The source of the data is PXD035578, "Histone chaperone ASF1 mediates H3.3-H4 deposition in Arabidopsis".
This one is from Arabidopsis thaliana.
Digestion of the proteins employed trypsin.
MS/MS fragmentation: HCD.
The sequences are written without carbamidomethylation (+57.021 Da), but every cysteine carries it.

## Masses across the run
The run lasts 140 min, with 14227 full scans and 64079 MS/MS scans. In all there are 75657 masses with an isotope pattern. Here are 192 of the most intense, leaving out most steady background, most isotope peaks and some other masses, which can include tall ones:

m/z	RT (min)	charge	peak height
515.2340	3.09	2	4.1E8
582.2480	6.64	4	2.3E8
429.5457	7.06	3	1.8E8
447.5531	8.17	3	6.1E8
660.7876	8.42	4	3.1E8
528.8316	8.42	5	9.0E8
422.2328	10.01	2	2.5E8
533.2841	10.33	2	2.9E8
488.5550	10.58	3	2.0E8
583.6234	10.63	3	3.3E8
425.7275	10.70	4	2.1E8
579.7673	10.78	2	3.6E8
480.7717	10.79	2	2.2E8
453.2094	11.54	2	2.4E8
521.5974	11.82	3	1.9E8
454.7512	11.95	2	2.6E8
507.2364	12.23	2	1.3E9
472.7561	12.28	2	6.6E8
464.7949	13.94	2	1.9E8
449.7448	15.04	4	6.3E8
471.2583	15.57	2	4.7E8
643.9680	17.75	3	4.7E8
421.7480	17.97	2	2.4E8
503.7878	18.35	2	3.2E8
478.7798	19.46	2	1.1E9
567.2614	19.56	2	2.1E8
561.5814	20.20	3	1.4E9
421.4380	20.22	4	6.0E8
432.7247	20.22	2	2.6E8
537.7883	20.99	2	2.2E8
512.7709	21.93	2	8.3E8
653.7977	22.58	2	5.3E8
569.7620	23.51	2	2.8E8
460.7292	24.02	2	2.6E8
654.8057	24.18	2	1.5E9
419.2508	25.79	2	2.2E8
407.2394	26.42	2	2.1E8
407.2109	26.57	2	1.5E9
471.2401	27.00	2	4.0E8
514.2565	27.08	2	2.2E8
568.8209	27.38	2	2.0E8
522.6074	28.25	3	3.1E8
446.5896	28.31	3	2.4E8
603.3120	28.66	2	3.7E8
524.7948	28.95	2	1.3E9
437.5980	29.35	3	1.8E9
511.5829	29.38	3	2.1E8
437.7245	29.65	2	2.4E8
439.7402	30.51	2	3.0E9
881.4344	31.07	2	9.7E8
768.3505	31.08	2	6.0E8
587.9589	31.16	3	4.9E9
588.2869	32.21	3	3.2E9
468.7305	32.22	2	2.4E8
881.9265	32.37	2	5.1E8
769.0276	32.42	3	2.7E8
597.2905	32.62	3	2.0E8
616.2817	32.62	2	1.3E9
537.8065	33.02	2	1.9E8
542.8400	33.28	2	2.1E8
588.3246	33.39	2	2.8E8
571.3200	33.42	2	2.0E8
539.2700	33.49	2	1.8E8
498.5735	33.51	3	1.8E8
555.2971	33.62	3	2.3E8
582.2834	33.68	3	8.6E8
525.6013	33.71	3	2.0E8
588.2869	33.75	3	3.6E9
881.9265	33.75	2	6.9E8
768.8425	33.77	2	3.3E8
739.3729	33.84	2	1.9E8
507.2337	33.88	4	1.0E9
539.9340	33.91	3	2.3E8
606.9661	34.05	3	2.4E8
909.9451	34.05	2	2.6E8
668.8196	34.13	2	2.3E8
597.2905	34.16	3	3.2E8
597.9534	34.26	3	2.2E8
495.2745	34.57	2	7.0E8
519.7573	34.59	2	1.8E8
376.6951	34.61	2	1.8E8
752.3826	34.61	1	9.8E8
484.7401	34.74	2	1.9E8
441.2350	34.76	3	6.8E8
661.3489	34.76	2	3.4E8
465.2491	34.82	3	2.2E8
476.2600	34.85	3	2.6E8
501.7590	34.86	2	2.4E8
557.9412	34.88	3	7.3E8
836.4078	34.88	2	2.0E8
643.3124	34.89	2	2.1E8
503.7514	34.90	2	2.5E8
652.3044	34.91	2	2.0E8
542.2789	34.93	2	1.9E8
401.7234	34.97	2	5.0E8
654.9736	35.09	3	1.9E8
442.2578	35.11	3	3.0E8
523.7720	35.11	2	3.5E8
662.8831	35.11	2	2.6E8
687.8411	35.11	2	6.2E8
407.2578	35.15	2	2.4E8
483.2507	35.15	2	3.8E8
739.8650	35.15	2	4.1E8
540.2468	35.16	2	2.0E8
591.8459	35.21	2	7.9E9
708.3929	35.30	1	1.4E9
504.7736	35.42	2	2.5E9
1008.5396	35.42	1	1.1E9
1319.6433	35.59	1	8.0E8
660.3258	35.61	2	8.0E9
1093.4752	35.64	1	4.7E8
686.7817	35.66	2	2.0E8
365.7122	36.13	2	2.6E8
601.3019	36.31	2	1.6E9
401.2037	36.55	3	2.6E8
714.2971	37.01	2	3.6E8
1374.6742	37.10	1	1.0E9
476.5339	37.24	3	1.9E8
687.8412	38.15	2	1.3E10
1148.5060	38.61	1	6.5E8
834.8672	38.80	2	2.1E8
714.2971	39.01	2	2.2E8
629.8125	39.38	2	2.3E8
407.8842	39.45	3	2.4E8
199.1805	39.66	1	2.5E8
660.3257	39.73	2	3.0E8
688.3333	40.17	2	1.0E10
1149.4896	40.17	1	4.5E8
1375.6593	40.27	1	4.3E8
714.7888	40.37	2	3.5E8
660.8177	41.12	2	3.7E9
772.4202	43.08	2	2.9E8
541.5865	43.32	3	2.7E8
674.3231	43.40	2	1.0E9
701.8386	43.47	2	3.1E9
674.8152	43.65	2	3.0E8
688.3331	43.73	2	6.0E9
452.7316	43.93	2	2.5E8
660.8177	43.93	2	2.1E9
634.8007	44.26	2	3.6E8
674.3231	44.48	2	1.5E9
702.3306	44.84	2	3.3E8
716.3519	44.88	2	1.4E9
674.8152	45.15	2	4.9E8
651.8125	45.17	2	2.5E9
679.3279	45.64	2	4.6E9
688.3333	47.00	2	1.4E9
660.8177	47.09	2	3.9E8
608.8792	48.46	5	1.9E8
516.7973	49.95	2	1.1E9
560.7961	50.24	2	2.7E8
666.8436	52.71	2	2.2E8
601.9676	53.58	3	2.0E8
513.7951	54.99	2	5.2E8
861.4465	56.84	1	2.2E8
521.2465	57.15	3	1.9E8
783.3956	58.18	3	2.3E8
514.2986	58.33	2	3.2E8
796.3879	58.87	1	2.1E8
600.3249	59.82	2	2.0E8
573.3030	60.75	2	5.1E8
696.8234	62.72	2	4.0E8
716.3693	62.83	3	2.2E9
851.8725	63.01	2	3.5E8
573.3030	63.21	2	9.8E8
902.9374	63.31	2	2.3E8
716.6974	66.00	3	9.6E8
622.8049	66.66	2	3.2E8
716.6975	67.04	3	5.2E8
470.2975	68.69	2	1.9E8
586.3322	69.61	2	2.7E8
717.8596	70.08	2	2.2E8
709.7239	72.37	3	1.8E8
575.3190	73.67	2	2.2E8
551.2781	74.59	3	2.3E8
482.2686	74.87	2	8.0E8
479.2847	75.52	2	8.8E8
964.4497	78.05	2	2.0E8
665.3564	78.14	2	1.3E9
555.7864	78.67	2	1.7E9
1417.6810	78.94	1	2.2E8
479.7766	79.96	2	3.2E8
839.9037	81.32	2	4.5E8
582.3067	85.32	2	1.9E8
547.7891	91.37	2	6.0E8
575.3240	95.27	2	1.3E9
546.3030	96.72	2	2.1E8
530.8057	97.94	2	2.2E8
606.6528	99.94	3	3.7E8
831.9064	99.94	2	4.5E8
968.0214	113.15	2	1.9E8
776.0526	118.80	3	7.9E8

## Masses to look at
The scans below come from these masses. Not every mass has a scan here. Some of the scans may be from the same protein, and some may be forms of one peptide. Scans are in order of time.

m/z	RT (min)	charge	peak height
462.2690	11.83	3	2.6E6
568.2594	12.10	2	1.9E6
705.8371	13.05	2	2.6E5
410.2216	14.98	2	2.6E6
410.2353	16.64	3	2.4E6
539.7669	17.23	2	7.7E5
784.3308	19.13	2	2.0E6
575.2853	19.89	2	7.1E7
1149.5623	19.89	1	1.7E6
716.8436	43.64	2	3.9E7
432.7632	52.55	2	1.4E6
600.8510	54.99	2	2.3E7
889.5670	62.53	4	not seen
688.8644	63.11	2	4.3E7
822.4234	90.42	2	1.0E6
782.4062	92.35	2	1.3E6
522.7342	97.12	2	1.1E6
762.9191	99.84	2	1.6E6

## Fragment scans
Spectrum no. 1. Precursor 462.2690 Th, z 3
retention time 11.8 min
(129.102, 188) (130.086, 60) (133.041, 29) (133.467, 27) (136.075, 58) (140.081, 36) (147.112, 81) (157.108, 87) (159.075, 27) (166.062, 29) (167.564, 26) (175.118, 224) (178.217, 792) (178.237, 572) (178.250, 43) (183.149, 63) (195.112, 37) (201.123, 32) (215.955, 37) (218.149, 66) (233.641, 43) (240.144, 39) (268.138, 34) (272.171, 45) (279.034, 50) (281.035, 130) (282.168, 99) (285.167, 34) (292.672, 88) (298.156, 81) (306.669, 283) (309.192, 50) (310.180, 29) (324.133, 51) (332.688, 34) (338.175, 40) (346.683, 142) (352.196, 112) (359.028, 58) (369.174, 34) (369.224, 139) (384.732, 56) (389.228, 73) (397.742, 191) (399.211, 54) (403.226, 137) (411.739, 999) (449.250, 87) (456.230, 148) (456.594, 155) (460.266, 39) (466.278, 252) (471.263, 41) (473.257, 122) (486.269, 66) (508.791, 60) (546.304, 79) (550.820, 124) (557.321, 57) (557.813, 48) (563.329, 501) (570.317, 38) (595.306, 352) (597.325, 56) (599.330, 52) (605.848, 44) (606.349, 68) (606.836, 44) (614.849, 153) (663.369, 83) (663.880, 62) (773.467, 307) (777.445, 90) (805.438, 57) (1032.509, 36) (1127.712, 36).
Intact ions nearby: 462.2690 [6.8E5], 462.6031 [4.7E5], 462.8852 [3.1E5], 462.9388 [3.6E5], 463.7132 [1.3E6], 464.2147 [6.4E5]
Annotated peaks: 157.108 y1-H2O, 175.118 y1, 195.112 PP internal, 233.641 y4++, 268.138 b2-NH3, 272.171 y2, 282.168 y5++, 285.167 b2, 298.156 b6-NH3++, 306.669 b6++, 346.683 b7-NH3++, 352.196 y3-NH3, 369.224 y3, 399.211 b4, 403.226 b8-NH3++, 411.739 b8++, 449.250 y4-NH3, 456.230 b5, 456.594 p-NH3+++, 460.266 b9++, 466.278 y4, 508.791 b10++, 546.304 y5-NH3, 550.820 y11++, 557.321 b11++, 563.329 y5, 595.306 b6-NH3, 597.325 b12-NH3++, 605.848 b12++, 614.849 y12++, 773.467 y7, 805.438 b8-NH3
Hits:
1. RQGGGRPLPPPPR - 0.99
From: Histone deacetylase complex subunit SAP18 (At2g45640, O64644)

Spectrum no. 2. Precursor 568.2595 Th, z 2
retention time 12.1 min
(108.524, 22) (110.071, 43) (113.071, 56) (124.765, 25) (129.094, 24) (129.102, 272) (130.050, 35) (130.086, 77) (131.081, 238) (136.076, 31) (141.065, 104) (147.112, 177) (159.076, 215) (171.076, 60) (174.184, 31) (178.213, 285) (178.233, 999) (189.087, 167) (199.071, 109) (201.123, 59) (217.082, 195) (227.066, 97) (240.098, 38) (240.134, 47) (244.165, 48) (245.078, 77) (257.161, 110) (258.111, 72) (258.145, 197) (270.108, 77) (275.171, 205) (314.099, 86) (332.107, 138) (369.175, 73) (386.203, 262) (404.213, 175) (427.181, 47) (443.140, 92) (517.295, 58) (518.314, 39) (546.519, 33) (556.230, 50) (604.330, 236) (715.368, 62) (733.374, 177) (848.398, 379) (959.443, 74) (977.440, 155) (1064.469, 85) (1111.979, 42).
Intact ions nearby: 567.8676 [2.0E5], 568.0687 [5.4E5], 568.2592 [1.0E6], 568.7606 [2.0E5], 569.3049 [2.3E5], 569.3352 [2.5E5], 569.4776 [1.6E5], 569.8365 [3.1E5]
Annotated peaks: 129.102 y1-H2O, 130.086 y1-NH3, 131.081 a2, 141.065 b2-H2O, 147.112 y1, 159.076 b2, 189.087 SE-CO internal, 199.071 SE-H2O internal, 201.123 SI internal, 217.082 SE internal, 227.066 ED-H2O internal, 245.078 ED internal, 257.161 y2-H2O, 258.145 y2-NH3, 270.108 b3-H2O, 275.171 y2, 314.099 SED-H2O internal, 332.107 SED internal, 386.203 y3-H2O, 404.213 y3, 517.295 y4, 604.330 y5, 733.374 y6, 848.398 y7, 977.440 y8, 1064.469 y9
Hits:
1. ASEDESIEQK - 0.99
From: Coiled-coil domain-containing protein 12 (At3g05070, A0A384KZN9)

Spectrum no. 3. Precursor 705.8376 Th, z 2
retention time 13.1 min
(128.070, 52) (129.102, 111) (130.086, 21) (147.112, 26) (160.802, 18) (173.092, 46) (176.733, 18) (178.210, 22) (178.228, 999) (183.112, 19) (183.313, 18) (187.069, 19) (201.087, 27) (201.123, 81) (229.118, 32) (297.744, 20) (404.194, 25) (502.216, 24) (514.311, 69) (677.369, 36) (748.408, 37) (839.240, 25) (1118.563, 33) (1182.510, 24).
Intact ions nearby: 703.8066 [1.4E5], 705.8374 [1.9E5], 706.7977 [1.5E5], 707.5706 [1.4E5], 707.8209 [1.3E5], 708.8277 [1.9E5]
Annotated peaks: 129.102 y1-H2O, 130.086 y1-NH3, 147.112 y1, 201.123 a2, 229.118 b2, 514.311 y4, 677.369 y5, 748.408 y6, 1118.563 y10-CH4SO
Hits:
1. EVGETM(ox)AYPNRK - 0.90
From: Histone deacetylase complex subunit SAP18 (At2g45640, O64644)

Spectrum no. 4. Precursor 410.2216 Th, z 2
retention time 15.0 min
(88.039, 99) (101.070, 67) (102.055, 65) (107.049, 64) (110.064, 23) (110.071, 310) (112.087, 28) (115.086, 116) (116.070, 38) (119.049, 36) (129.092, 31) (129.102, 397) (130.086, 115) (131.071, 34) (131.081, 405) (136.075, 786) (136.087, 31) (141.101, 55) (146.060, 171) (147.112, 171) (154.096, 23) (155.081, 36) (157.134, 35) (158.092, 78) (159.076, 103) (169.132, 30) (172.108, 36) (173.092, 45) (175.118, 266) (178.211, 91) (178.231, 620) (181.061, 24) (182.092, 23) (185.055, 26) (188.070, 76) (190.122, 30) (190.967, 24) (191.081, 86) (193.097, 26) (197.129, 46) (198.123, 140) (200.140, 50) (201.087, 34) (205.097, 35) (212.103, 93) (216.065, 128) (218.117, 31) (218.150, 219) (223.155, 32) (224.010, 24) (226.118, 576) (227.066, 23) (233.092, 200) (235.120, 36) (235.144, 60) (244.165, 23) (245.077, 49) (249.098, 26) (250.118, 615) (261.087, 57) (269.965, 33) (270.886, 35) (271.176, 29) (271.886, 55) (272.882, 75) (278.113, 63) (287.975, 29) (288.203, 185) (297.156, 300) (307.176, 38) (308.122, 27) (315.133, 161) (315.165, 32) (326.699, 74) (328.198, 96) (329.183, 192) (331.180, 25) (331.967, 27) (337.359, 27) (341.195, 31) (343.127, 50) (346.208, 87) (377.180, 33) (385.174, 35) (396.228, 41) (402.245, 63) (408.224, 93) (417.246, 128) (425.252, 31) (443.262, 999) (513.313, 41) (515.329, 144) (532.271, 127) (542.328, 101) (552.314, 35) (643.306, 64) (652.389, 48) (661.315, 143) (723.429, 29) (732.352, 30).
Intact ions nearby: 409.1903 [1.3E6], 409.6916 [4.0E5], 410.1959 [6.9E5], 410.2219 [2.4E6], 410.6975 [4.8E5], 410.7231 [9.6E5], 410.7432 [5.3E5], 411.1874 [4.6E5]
Annotated peaks: 101.070 imm(Q), 129.102 y1-H2O, 130.086 y1-NH3, 136.075 imm(Y), 147.112 y1, 200.140 y2-H2O, 218.150 y2, 250.118 a2, 261.087 b2-NH3, 278.113 b2, 297.156 PQA internal, 328.198 y3-H2O, 329.183 y3-NH3, 346.208 y3, 377.180 b3, 425.252 y4-H2O, 443.262 y4, 542.328 y5
Hits:
1. NYVPQAK - 0.90
From: Coiled-coil domain-containing protein 12 (At3g05070, A0A384KZN9)

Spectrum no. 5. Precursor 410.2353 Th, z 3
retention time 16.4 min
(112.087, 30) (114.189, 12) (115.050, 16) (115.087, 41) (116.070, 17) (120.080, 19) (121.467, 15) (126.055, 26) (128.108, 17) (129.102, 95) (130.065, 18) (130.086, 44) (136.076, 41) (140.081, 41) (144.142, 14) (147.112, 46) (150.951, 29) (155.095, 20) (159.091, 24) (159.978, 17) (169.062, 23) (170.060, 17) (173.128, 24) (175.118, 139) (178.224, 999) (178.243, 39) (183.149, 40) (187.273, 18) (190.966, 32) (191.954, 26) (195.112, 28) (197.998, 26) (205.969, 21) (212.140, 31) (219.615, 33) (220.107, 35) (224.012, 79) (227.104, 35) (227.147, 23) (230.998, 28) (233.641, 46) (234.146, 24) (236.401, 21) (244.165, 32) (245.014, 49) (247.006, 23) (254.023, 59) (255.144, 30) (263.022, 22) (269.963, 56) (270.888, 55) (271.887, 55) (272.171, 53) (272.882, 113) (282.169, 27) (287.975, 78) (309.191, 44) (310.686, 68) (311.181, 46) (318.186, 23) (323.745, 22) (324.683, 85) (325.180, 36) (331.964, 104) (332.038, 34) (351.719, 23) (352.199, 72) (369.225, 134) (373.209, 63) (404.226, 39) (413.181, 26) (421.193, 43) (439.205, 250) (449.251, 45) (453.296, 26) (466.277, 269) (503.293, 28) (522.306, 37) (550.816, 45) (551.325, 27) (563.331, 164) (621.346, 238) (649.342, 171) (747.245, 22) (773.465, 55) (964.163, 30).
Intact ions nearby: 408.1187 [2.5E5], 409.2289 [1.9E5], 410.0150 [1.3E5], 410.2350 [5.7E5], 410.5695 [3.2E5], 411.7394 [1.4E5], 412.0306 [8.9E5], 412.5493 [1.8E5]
Against scan 1, the neutral mass is about 156.10 Da lighter. Recurring here: scan 1's y2, y3, y4, y4++, y5, y5++, y7 and y11++.
Annotated peaks: 112.087 imm(R-NH3), 169.062 b2-NH3, 175.118 y1, 219.615 b5-H2O++, 220.107 b5-NH3++, 233.641 y4++, 255.144 y2-NH3, 272.171 y2, 282.169 y5++, 311.181 GRP internal, 324.683 b7-H2O++, 325.180 b7-NH3++, 352.199 y3-NH3, 369.225 y3, 373.209 b8-H2O++, 404.226 p-H2O+++, 439.205 b5-NH3, 449.251 y4-NH3, 466.277 y4, 522.306 y10++, 550.816 y11++, 563.331 y5, 649.342 b7-NH3, 773.465 y7
Hits:
1. QGGGRPLPPPPR - 0.99
From: Histone deacetylase complex subunit SAP18 (At2g45640, O64644)

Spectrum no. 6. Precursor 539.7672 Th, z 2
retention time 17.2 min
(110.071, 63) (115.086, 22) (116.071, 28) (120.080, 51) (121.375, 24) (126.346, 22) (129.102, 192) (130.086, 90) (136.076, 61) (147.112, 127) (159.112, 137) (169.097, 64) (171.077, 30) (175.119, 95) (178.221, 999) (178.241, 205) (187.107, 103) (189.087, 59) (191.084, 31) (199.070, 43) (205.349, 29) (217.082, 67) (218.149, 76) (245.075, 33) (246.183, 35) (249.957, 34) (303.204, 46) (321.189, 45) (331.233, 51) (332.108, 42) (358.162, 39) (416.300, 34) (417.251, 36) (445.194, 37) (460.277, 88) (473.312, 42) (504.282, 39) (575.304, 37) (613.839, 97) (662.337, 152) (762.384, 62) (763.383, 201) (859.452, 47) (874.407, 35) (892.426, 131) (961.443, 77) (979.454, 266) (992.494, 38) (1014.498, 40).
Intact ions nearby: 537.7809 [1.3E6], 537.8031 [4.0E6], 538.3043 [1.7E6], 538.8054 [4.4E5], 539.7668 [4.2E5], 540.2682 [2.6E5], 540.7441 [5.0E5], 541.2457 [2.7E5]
Annotated peaks: 129.102 y1-H2O, 130.086 y1-NH3, 147.112 y1, 159.112 a2, 169.097 b2-H2O, 187.107 b2, 218.149 y2, 331.233 y3, 332.108 SDE internal, 358.162 DEL internal, 445.194 SDEL internal, 460.277 y4, 575.304 y5, 662.337 y6, 763.383 y7, 874.407 y8-H2O, 892.426 y8, 961.443 y9-H2O, 979.454 y9
Hits:
1. VSETSDELAK - 0.99
From: Chlorophyll a-b binding protein CP26, chloroplastic (LHCB5, Q9XF89)

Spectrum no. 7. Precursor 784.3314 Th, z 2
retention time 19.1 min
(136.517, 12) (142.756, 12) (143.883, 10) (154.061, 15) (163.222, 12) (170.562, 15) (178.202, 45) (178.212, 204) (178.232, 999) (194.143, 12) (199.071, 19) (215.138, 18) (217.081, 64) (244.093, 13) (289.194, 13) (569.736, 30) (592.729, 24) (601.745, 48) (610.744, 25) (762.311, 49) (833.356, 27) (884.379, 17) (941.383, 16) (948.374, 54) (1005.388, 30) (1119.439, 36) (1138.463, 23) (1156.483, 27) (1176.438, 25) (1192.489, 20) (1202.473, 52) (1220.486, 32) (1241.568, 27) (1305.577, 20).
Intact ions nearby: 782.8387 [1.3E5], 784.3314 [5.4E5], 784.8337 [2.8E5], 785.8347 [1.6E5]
Annotated peaks: 217.081 y2-H2O, 244.093 ADG internal, 601.745 b11-H2O++, 610.744 b11++, 762.311 b6, 884.379 b8-CH4SO, 948.374 b8, 1005.388 b9, 1119.439 b10, 1156.483 b11-CH4SO, 1192.489 a11, 1202.473 b11-H2O, 1220.486 b11
Hits:
1. EREM(ox)AEADGNTIES - 0.90
From: Coiled-coil domain-containing protein 12 (At3g05070, A0A384KZN9)

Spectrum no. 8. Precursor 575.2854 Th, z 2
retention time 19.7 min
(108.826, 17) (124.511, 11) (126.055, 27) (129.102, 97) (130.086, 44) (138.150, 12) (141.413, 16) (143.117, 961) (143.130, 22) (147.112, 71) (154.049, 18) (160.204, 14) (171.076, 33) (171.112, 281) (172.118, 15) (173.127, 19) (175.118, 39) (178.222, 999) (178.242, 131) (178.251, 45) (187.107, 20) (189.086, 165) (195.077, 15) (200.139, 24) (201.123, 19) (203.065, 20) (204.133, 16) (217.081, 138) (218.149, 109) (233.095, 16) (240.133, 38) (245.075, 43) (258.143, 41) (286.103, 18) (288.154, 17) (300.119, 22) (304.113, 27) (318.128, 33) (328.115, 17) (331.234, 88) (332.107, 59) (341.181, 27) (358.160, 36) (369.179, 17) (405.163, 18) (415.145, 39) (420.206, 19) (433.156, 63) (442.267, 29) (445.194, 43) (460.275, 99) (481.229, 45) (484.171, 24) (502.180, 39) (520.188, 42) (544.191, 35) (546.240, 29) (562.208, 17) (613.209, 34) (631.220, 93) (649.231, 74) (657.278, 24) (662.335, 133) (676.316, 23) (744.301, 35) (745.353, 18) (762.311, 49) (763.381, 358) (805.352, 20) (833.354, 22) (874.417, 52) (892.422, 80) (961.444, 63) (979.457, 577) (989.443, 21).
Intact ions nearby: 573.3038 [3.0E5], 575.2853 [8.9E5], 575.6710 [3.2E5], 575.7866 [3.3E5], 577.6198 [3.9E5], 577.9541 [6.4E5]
Compared with scan 6, the neutral mass is about 71.04 Da heavier. The peaks in common include that scan's y1, y2, y3, y4, y6, y7, y8 and y9. Shifted by that mass: scan 6's b2 to 258.143 (b3 here).
Annotated peaks: 129.102 y1-H2O, 130.086 y1-NH3, 143.117 a2, 147.112 y1, 171.076 TS-H2O internal, 171.112 b2, 172.118 b2 iso1, 187.107 VS internal, 189.086 TS internal, 200.139 y2-H2O, 201.123 y2-NH3, 203.065 SD internal, 217.081 SE internal, 218.149 y2, 240.133 b3-H2O, 245.075 DE internal, 258.143 b3, 286.103 TSD-H2O internal, 288.154 y5++, 300.119 SET-H2O internal, 304.113 TSD internal, 318.128 SET internal, 331.234 y3, 332.107 SDE internal, 358.160 DEL internal, 369.179 b4-H2O, 405.163 SETS internal, 433.156 ETSD internal, 442.267 y4-H2O, 445.194 SDEL internal, 460.275 y4, 481.229 y9-H2O++, 662.335 y6, 763.381 y7, 874.417 y8-H2O, 892.422 y8, 961.444 y9-H2O, 979.457 y9
Hits:
1. AVSETSDELAK - 0.99
From: Chlorophyll a-b binding protein CP26, chloroplastic (LHCB5, Q9XF89)

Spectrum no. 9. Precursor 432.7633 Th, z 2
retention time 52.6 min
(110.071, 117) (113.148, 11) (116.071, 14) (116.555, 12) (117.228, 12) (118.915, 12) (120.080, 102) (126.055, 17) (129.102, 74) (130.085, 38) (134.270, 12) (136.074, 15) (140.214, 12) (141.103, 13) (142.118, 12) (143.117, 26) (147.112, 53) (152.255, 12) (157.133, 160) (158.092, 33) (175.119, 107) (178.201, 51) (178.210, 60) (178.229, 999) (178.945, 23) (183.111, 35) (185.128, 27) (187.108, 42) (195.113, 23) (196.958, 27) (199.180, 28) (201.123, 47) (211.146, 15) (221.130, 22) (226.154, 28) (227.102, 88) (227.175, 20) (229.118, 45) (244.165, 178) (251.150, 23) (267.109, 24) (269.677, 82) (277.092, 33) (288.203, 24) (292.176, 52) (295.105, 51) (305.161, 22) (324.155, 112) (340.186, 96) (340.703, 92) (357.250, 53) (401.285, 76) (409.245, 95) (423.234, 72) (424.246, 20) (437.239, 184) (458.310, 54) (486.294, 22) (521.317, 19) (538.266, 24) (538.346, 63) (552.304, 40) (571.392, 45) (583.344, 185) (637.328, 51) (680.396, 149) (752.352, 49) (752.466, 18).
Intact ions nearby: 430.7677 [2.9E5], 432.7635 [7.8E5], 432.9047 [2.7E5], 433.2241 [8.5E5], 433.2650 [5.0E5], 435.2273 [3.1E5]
Annotated peaks: 129.102 y1-H2O, 130.085 y1-NH3, 147.112 y1, 157.133 a2, 185.128 b2, 226.154 y2-H2O, 244.165 y2, 292.176 y5++, 324.155 PPE internal, 340.186 PEL internal, 340.703 y6++, 357.250 y3, 424.246 p-NH3++, 437.239 PPEL internal, 486.294 y4, 583.344 y5, 680.396 y6
Hits:
1. LAPPELPK - 0.99
From: Coiled-coil domain-containing protein 12 (At3g05070, A0A384KZN9)

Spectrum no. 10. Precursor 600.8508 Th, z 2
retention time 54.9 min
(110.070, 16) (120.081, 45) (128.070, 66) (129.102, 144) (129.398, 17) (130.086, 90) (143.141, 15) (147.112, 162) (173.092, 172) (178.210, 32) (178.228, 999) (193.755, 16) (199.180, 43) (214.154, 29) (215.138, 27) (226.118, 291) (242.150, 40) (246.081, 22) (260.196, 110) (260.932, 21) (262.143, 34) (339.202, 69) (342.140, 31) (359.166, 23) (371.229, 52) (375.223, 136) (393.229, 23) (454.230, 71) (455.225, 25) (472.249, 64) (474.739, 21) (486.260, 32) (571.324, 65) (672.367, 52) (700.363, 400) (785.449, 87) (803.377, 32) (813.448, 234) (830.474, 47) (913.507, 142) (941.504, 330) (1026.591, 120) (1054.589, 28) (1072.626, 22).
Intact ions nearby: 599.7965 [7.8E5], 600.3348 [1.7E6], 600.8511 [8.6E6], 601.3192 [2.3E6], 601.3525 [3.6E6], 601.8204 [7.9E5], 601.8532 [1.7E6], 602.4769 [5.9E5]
Annotated peaks: none made
Hits: unassigned

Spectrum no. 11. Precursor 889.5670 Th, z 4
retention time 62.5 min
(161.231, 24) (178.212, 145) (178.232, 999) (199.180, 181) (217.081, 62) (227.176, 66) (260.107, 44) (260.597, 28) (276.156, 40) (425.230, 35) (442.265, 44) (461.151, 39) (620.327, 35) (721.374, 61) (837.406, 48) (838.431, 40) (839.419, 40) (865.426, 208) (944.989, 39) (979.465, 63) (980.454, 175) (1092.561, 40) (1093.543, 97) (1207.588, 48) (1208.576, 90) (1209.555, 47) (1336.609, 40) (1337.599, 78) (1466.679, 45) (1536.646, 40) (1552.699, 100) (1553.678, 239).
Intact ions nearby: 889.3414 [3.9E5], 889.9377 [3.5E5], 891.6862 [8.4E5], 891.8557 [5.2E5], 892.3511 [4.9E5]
Annotated peaks: none made
Hits: no peptide assigned

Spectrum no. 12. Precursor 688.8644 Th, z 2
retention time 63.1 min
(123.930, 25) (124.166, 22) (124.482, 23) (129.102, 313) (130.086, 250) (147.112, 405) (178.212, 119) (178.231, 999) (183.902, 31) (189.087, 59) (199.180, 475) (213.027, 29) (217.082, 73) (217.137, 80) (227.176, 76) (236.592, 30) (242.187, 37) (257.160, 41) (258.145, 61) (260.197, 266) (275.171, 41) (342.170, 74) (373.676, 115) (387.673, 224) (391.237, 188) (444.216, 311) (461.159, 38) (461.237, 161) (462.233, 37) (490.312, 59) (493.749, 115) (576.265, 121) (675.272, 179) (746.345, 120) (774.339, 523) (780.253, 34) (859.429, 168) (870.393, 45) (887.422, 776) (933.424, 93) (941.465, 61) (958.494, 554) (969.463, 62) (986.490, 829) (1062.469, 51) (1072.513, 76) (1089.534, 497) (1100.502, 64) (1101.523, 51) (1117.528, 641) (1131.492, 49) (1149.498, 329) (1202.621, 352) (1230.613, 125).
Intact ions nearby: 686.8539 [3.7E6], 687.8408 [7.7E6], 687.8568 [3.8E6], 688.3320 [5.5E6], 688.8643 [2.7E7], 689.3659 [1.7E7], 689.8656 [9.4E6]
Annotated peaks: none made
Hits: none found

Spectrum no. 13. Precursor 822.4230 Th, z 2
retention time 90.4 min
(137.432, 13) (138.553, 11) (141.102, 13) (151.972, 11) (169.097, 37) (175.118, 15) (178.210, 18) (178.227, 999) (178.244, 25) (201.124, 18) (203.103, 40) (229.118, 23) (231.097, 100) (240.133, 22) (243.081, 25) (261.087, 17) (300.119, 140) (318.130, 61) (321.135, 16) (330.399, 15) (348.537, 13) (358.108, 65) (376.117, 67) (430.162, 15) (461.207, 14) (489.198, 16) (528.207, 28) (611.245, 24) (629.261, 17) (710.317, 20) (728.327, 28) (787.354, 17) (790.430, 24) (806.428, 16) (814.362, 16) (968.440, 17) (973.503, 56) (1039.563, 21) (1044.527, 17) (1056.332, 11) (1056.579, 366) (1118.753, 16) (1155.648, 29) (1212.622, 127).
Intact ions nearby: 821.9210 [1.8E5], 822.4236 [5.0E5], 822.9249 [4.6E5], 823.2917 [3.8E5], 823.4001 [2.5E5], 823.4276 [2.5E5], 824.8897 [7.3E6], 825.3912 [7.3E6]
Annotated peaks: 175.118 y1, 243.081 b2-H2O, 261.087 b2, 358.108 b3-H2O, 376.117 b3, 461.207 a4, 489.198 b4, 1039.563 y10-NH3, 1056.579 y10, 1155.648 y11
Hits:
1. EMDLVPSGQQLSLAR - 0.70
From: Ferritin-3, chloroplastic (FER3, Q9LYN2), if the peptide is right

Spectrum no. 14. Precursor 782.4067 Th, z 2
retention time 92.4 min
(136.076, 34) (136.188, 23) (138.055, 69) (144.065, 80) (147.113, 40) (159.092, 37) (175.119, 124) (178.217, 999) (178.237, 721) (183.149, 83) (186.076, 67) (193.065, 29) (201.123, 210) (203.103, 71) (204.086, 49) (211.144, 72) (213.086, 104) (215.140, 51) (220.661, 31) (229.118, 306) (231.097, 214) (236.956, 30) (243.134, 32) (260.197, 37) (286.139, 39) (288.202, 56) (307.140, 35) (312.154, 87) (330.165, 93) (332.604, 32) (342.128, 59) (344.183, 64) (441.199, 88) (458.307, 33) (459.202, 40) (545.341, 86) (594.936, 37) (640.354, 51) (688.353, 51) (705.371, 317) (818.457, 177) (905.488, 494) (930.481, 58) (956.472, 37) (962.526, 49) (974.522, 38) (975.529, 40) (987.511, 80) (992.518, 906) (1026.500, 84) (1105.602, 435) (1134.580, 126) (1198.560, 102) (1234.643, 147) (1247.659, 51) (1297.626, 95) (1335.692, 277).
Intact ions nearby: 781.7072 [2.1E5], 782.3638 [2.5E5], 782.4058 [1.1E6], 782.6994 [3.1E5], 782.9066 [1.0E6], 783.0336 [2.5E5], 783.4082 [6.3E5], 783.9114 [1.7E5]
Annotated peaks: 175.119 y1, 201.123 a2, 203.103 ET-CO internal, 213.086 ET-H2O internal, 215.140 EL-CO internal, 229.118 b2, 231.097 ET internal, 243.134 EL internal, 288.202 y2, 312.154 b3-H2O, 330.165 b3, 344.183 TEL internal, 441.199 b4-H2O, 458.307 y4, 545.341 y5, 705.371 y6, 818.457 y7, 905.488 y8, 992.518 y9, 1105.602 y10, 1234.643 y11, 1335.692 y12
Hits:
1. VETELSSICSGILR - 0.99
From: 14-3-3-like protein G-BOX factor 14 kappa (GRF8, P48348)

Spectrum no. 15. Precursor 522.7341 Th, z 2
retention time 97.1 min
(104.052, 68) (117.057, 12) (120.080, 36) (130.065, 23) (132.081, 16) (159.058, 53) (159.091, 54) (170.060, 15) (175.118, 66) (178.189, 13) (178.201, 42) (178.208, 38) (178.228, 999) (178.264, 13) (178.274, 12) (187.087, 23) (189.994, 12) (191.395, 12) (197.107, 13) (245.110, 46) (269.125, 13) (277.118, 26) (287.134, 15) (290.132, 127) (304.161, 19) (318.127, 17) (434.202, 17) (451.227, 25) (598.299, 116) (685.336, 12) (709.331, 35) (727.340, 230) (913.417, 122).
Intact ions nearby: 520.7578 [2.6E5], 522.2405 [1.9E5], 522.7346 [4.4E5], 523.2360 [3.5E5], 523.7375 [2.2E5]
Annotated peaks: 104.052 imm(M), 120.080 imm(F), 159.091 imm(W), 175.118 y1, 287.134 y2-NH3, 290.132 a2, 304.161 y2, 318.127 b2, 434.202 y3-NH3, 451.227 y3, 709.331 y5-H2O, 727.340 y5
Hits:
1. WMYP(ox)FER - 0.50
From: F27J15.14 (Q9M9A9), if the peptide is right

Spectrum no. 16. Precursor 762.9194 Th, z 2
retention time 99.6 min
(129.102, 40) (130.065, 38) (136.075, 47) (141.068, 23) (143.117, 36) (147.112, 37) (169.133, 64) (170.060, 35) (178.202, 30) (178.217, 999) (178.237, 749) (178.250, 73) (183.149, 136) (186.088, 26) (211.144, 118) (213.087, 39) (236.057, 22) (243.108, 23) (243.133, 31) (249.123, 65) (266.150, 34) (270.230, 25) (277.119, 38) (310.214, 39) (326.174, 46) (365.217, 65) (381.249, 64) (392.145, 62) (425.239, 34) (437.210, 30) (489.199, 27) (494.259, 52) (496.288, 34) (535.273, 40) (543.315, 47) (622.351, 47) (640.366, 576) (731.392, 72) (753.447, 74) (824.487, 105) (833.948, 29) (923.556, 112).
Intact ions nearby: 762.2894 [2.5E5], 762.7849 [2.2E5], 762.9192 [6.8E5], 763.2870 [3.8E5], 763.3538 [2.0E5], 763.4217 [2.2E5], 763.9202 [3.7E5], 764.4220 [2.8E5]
Annotated peaks: 129.102 y1-H2O, 147.112 y1, 249.123 a2, 266.150 PPA internal, 277.119 b2, 310.214 PIV internal, 326.174 DPI internal, 365.217 PPAV internal, 381.249 PIVA internal, 392.145 b3, 425.239 DPIV internal, 489.199 b4, 494.259 PPAVE internal, 543.315 y5, 622.351 y6-H2O, 640.366 y6, 753.447 y7, 824.487 y8, 923.556 y9
Hits:
1. FEDPIVALPPAVEK - 0.99
From: Coiled-coil domain-containing protein 12 (At3g05070, A0A384KZN9)

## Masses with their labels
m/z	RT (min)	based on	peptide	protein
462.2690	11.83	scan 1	RQGGGRPLPPPPR	At2g45640
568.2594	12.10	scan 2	ASEDESIEQK	Coiled-coil domain-containing protein 12 (A0A384KZN9)
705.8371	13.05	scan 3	EVGETM(ox)AYPNRK	At2g45640
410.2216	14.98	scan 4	NYVPQAK	Coiled-coil domain-containing protein 12 (A0A384KZN9)
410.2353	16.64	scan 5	QGGGRPLPPPPR	At2g45640
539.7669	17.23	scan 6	VSETSDELAK	LHCB5
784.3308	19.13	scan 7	EREM(ox)AEADGNTIES	Coiled-coil domain-containing protein 12 (A0A384KZN9)
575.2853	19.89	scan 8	AVSETSDELAK	LHCB5
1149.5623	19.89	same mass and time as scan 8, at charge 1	AVSETSDELAK	LHCB5
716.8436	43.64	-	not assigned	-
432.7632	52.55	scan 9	LAPPELPK	Coiled-coil domain-containing protein 12 (A0A384KZN9)
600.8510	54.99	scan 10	not assigned	-
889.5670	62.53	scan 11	not assigned	-
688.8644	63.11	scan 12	not assigned	-
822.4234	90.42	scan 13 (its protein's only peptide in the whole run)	EMDLVPSGQQLSLAR (uncertain)	FER3, if the peptide is right (rests on one peptide)
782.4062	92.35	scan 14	VETELSSICSGILR	GRF8
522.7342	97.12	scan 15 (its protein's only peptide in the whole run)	WMYP(ox)FER (only a guess)	F27J15.14 (Q9M9A9), if the peptide is right (rests on one peptide)
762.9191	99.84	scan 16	FEDPIVALPPAVEK	Coiled-coil domain-containing protein 12 (A0A384KZN9)

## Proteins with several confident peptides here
- Scans 1, 3 and 5: 3 peptides of Histone deacetylase complex subunit SAP18 (At2g45640, O64644). These scans cover residues 7-19 and 117-128 of its 152 residues.
- Scans 2, 4, 7, 9 and 16: 5 peptides of Coiled-coil domain-containing protein 12 (At3g05070, A0A384KZN9). These scans cover residues 2-11, 51-57, 64-85 and 131-144 of its 144 residues.
- Scans 6 and 8: 2 peptides of Chlorophyll a-b binding protein CP26, chloroplastic (LHCB5, Q9XF89). These scans cover residues 51-61 of its 280 residues.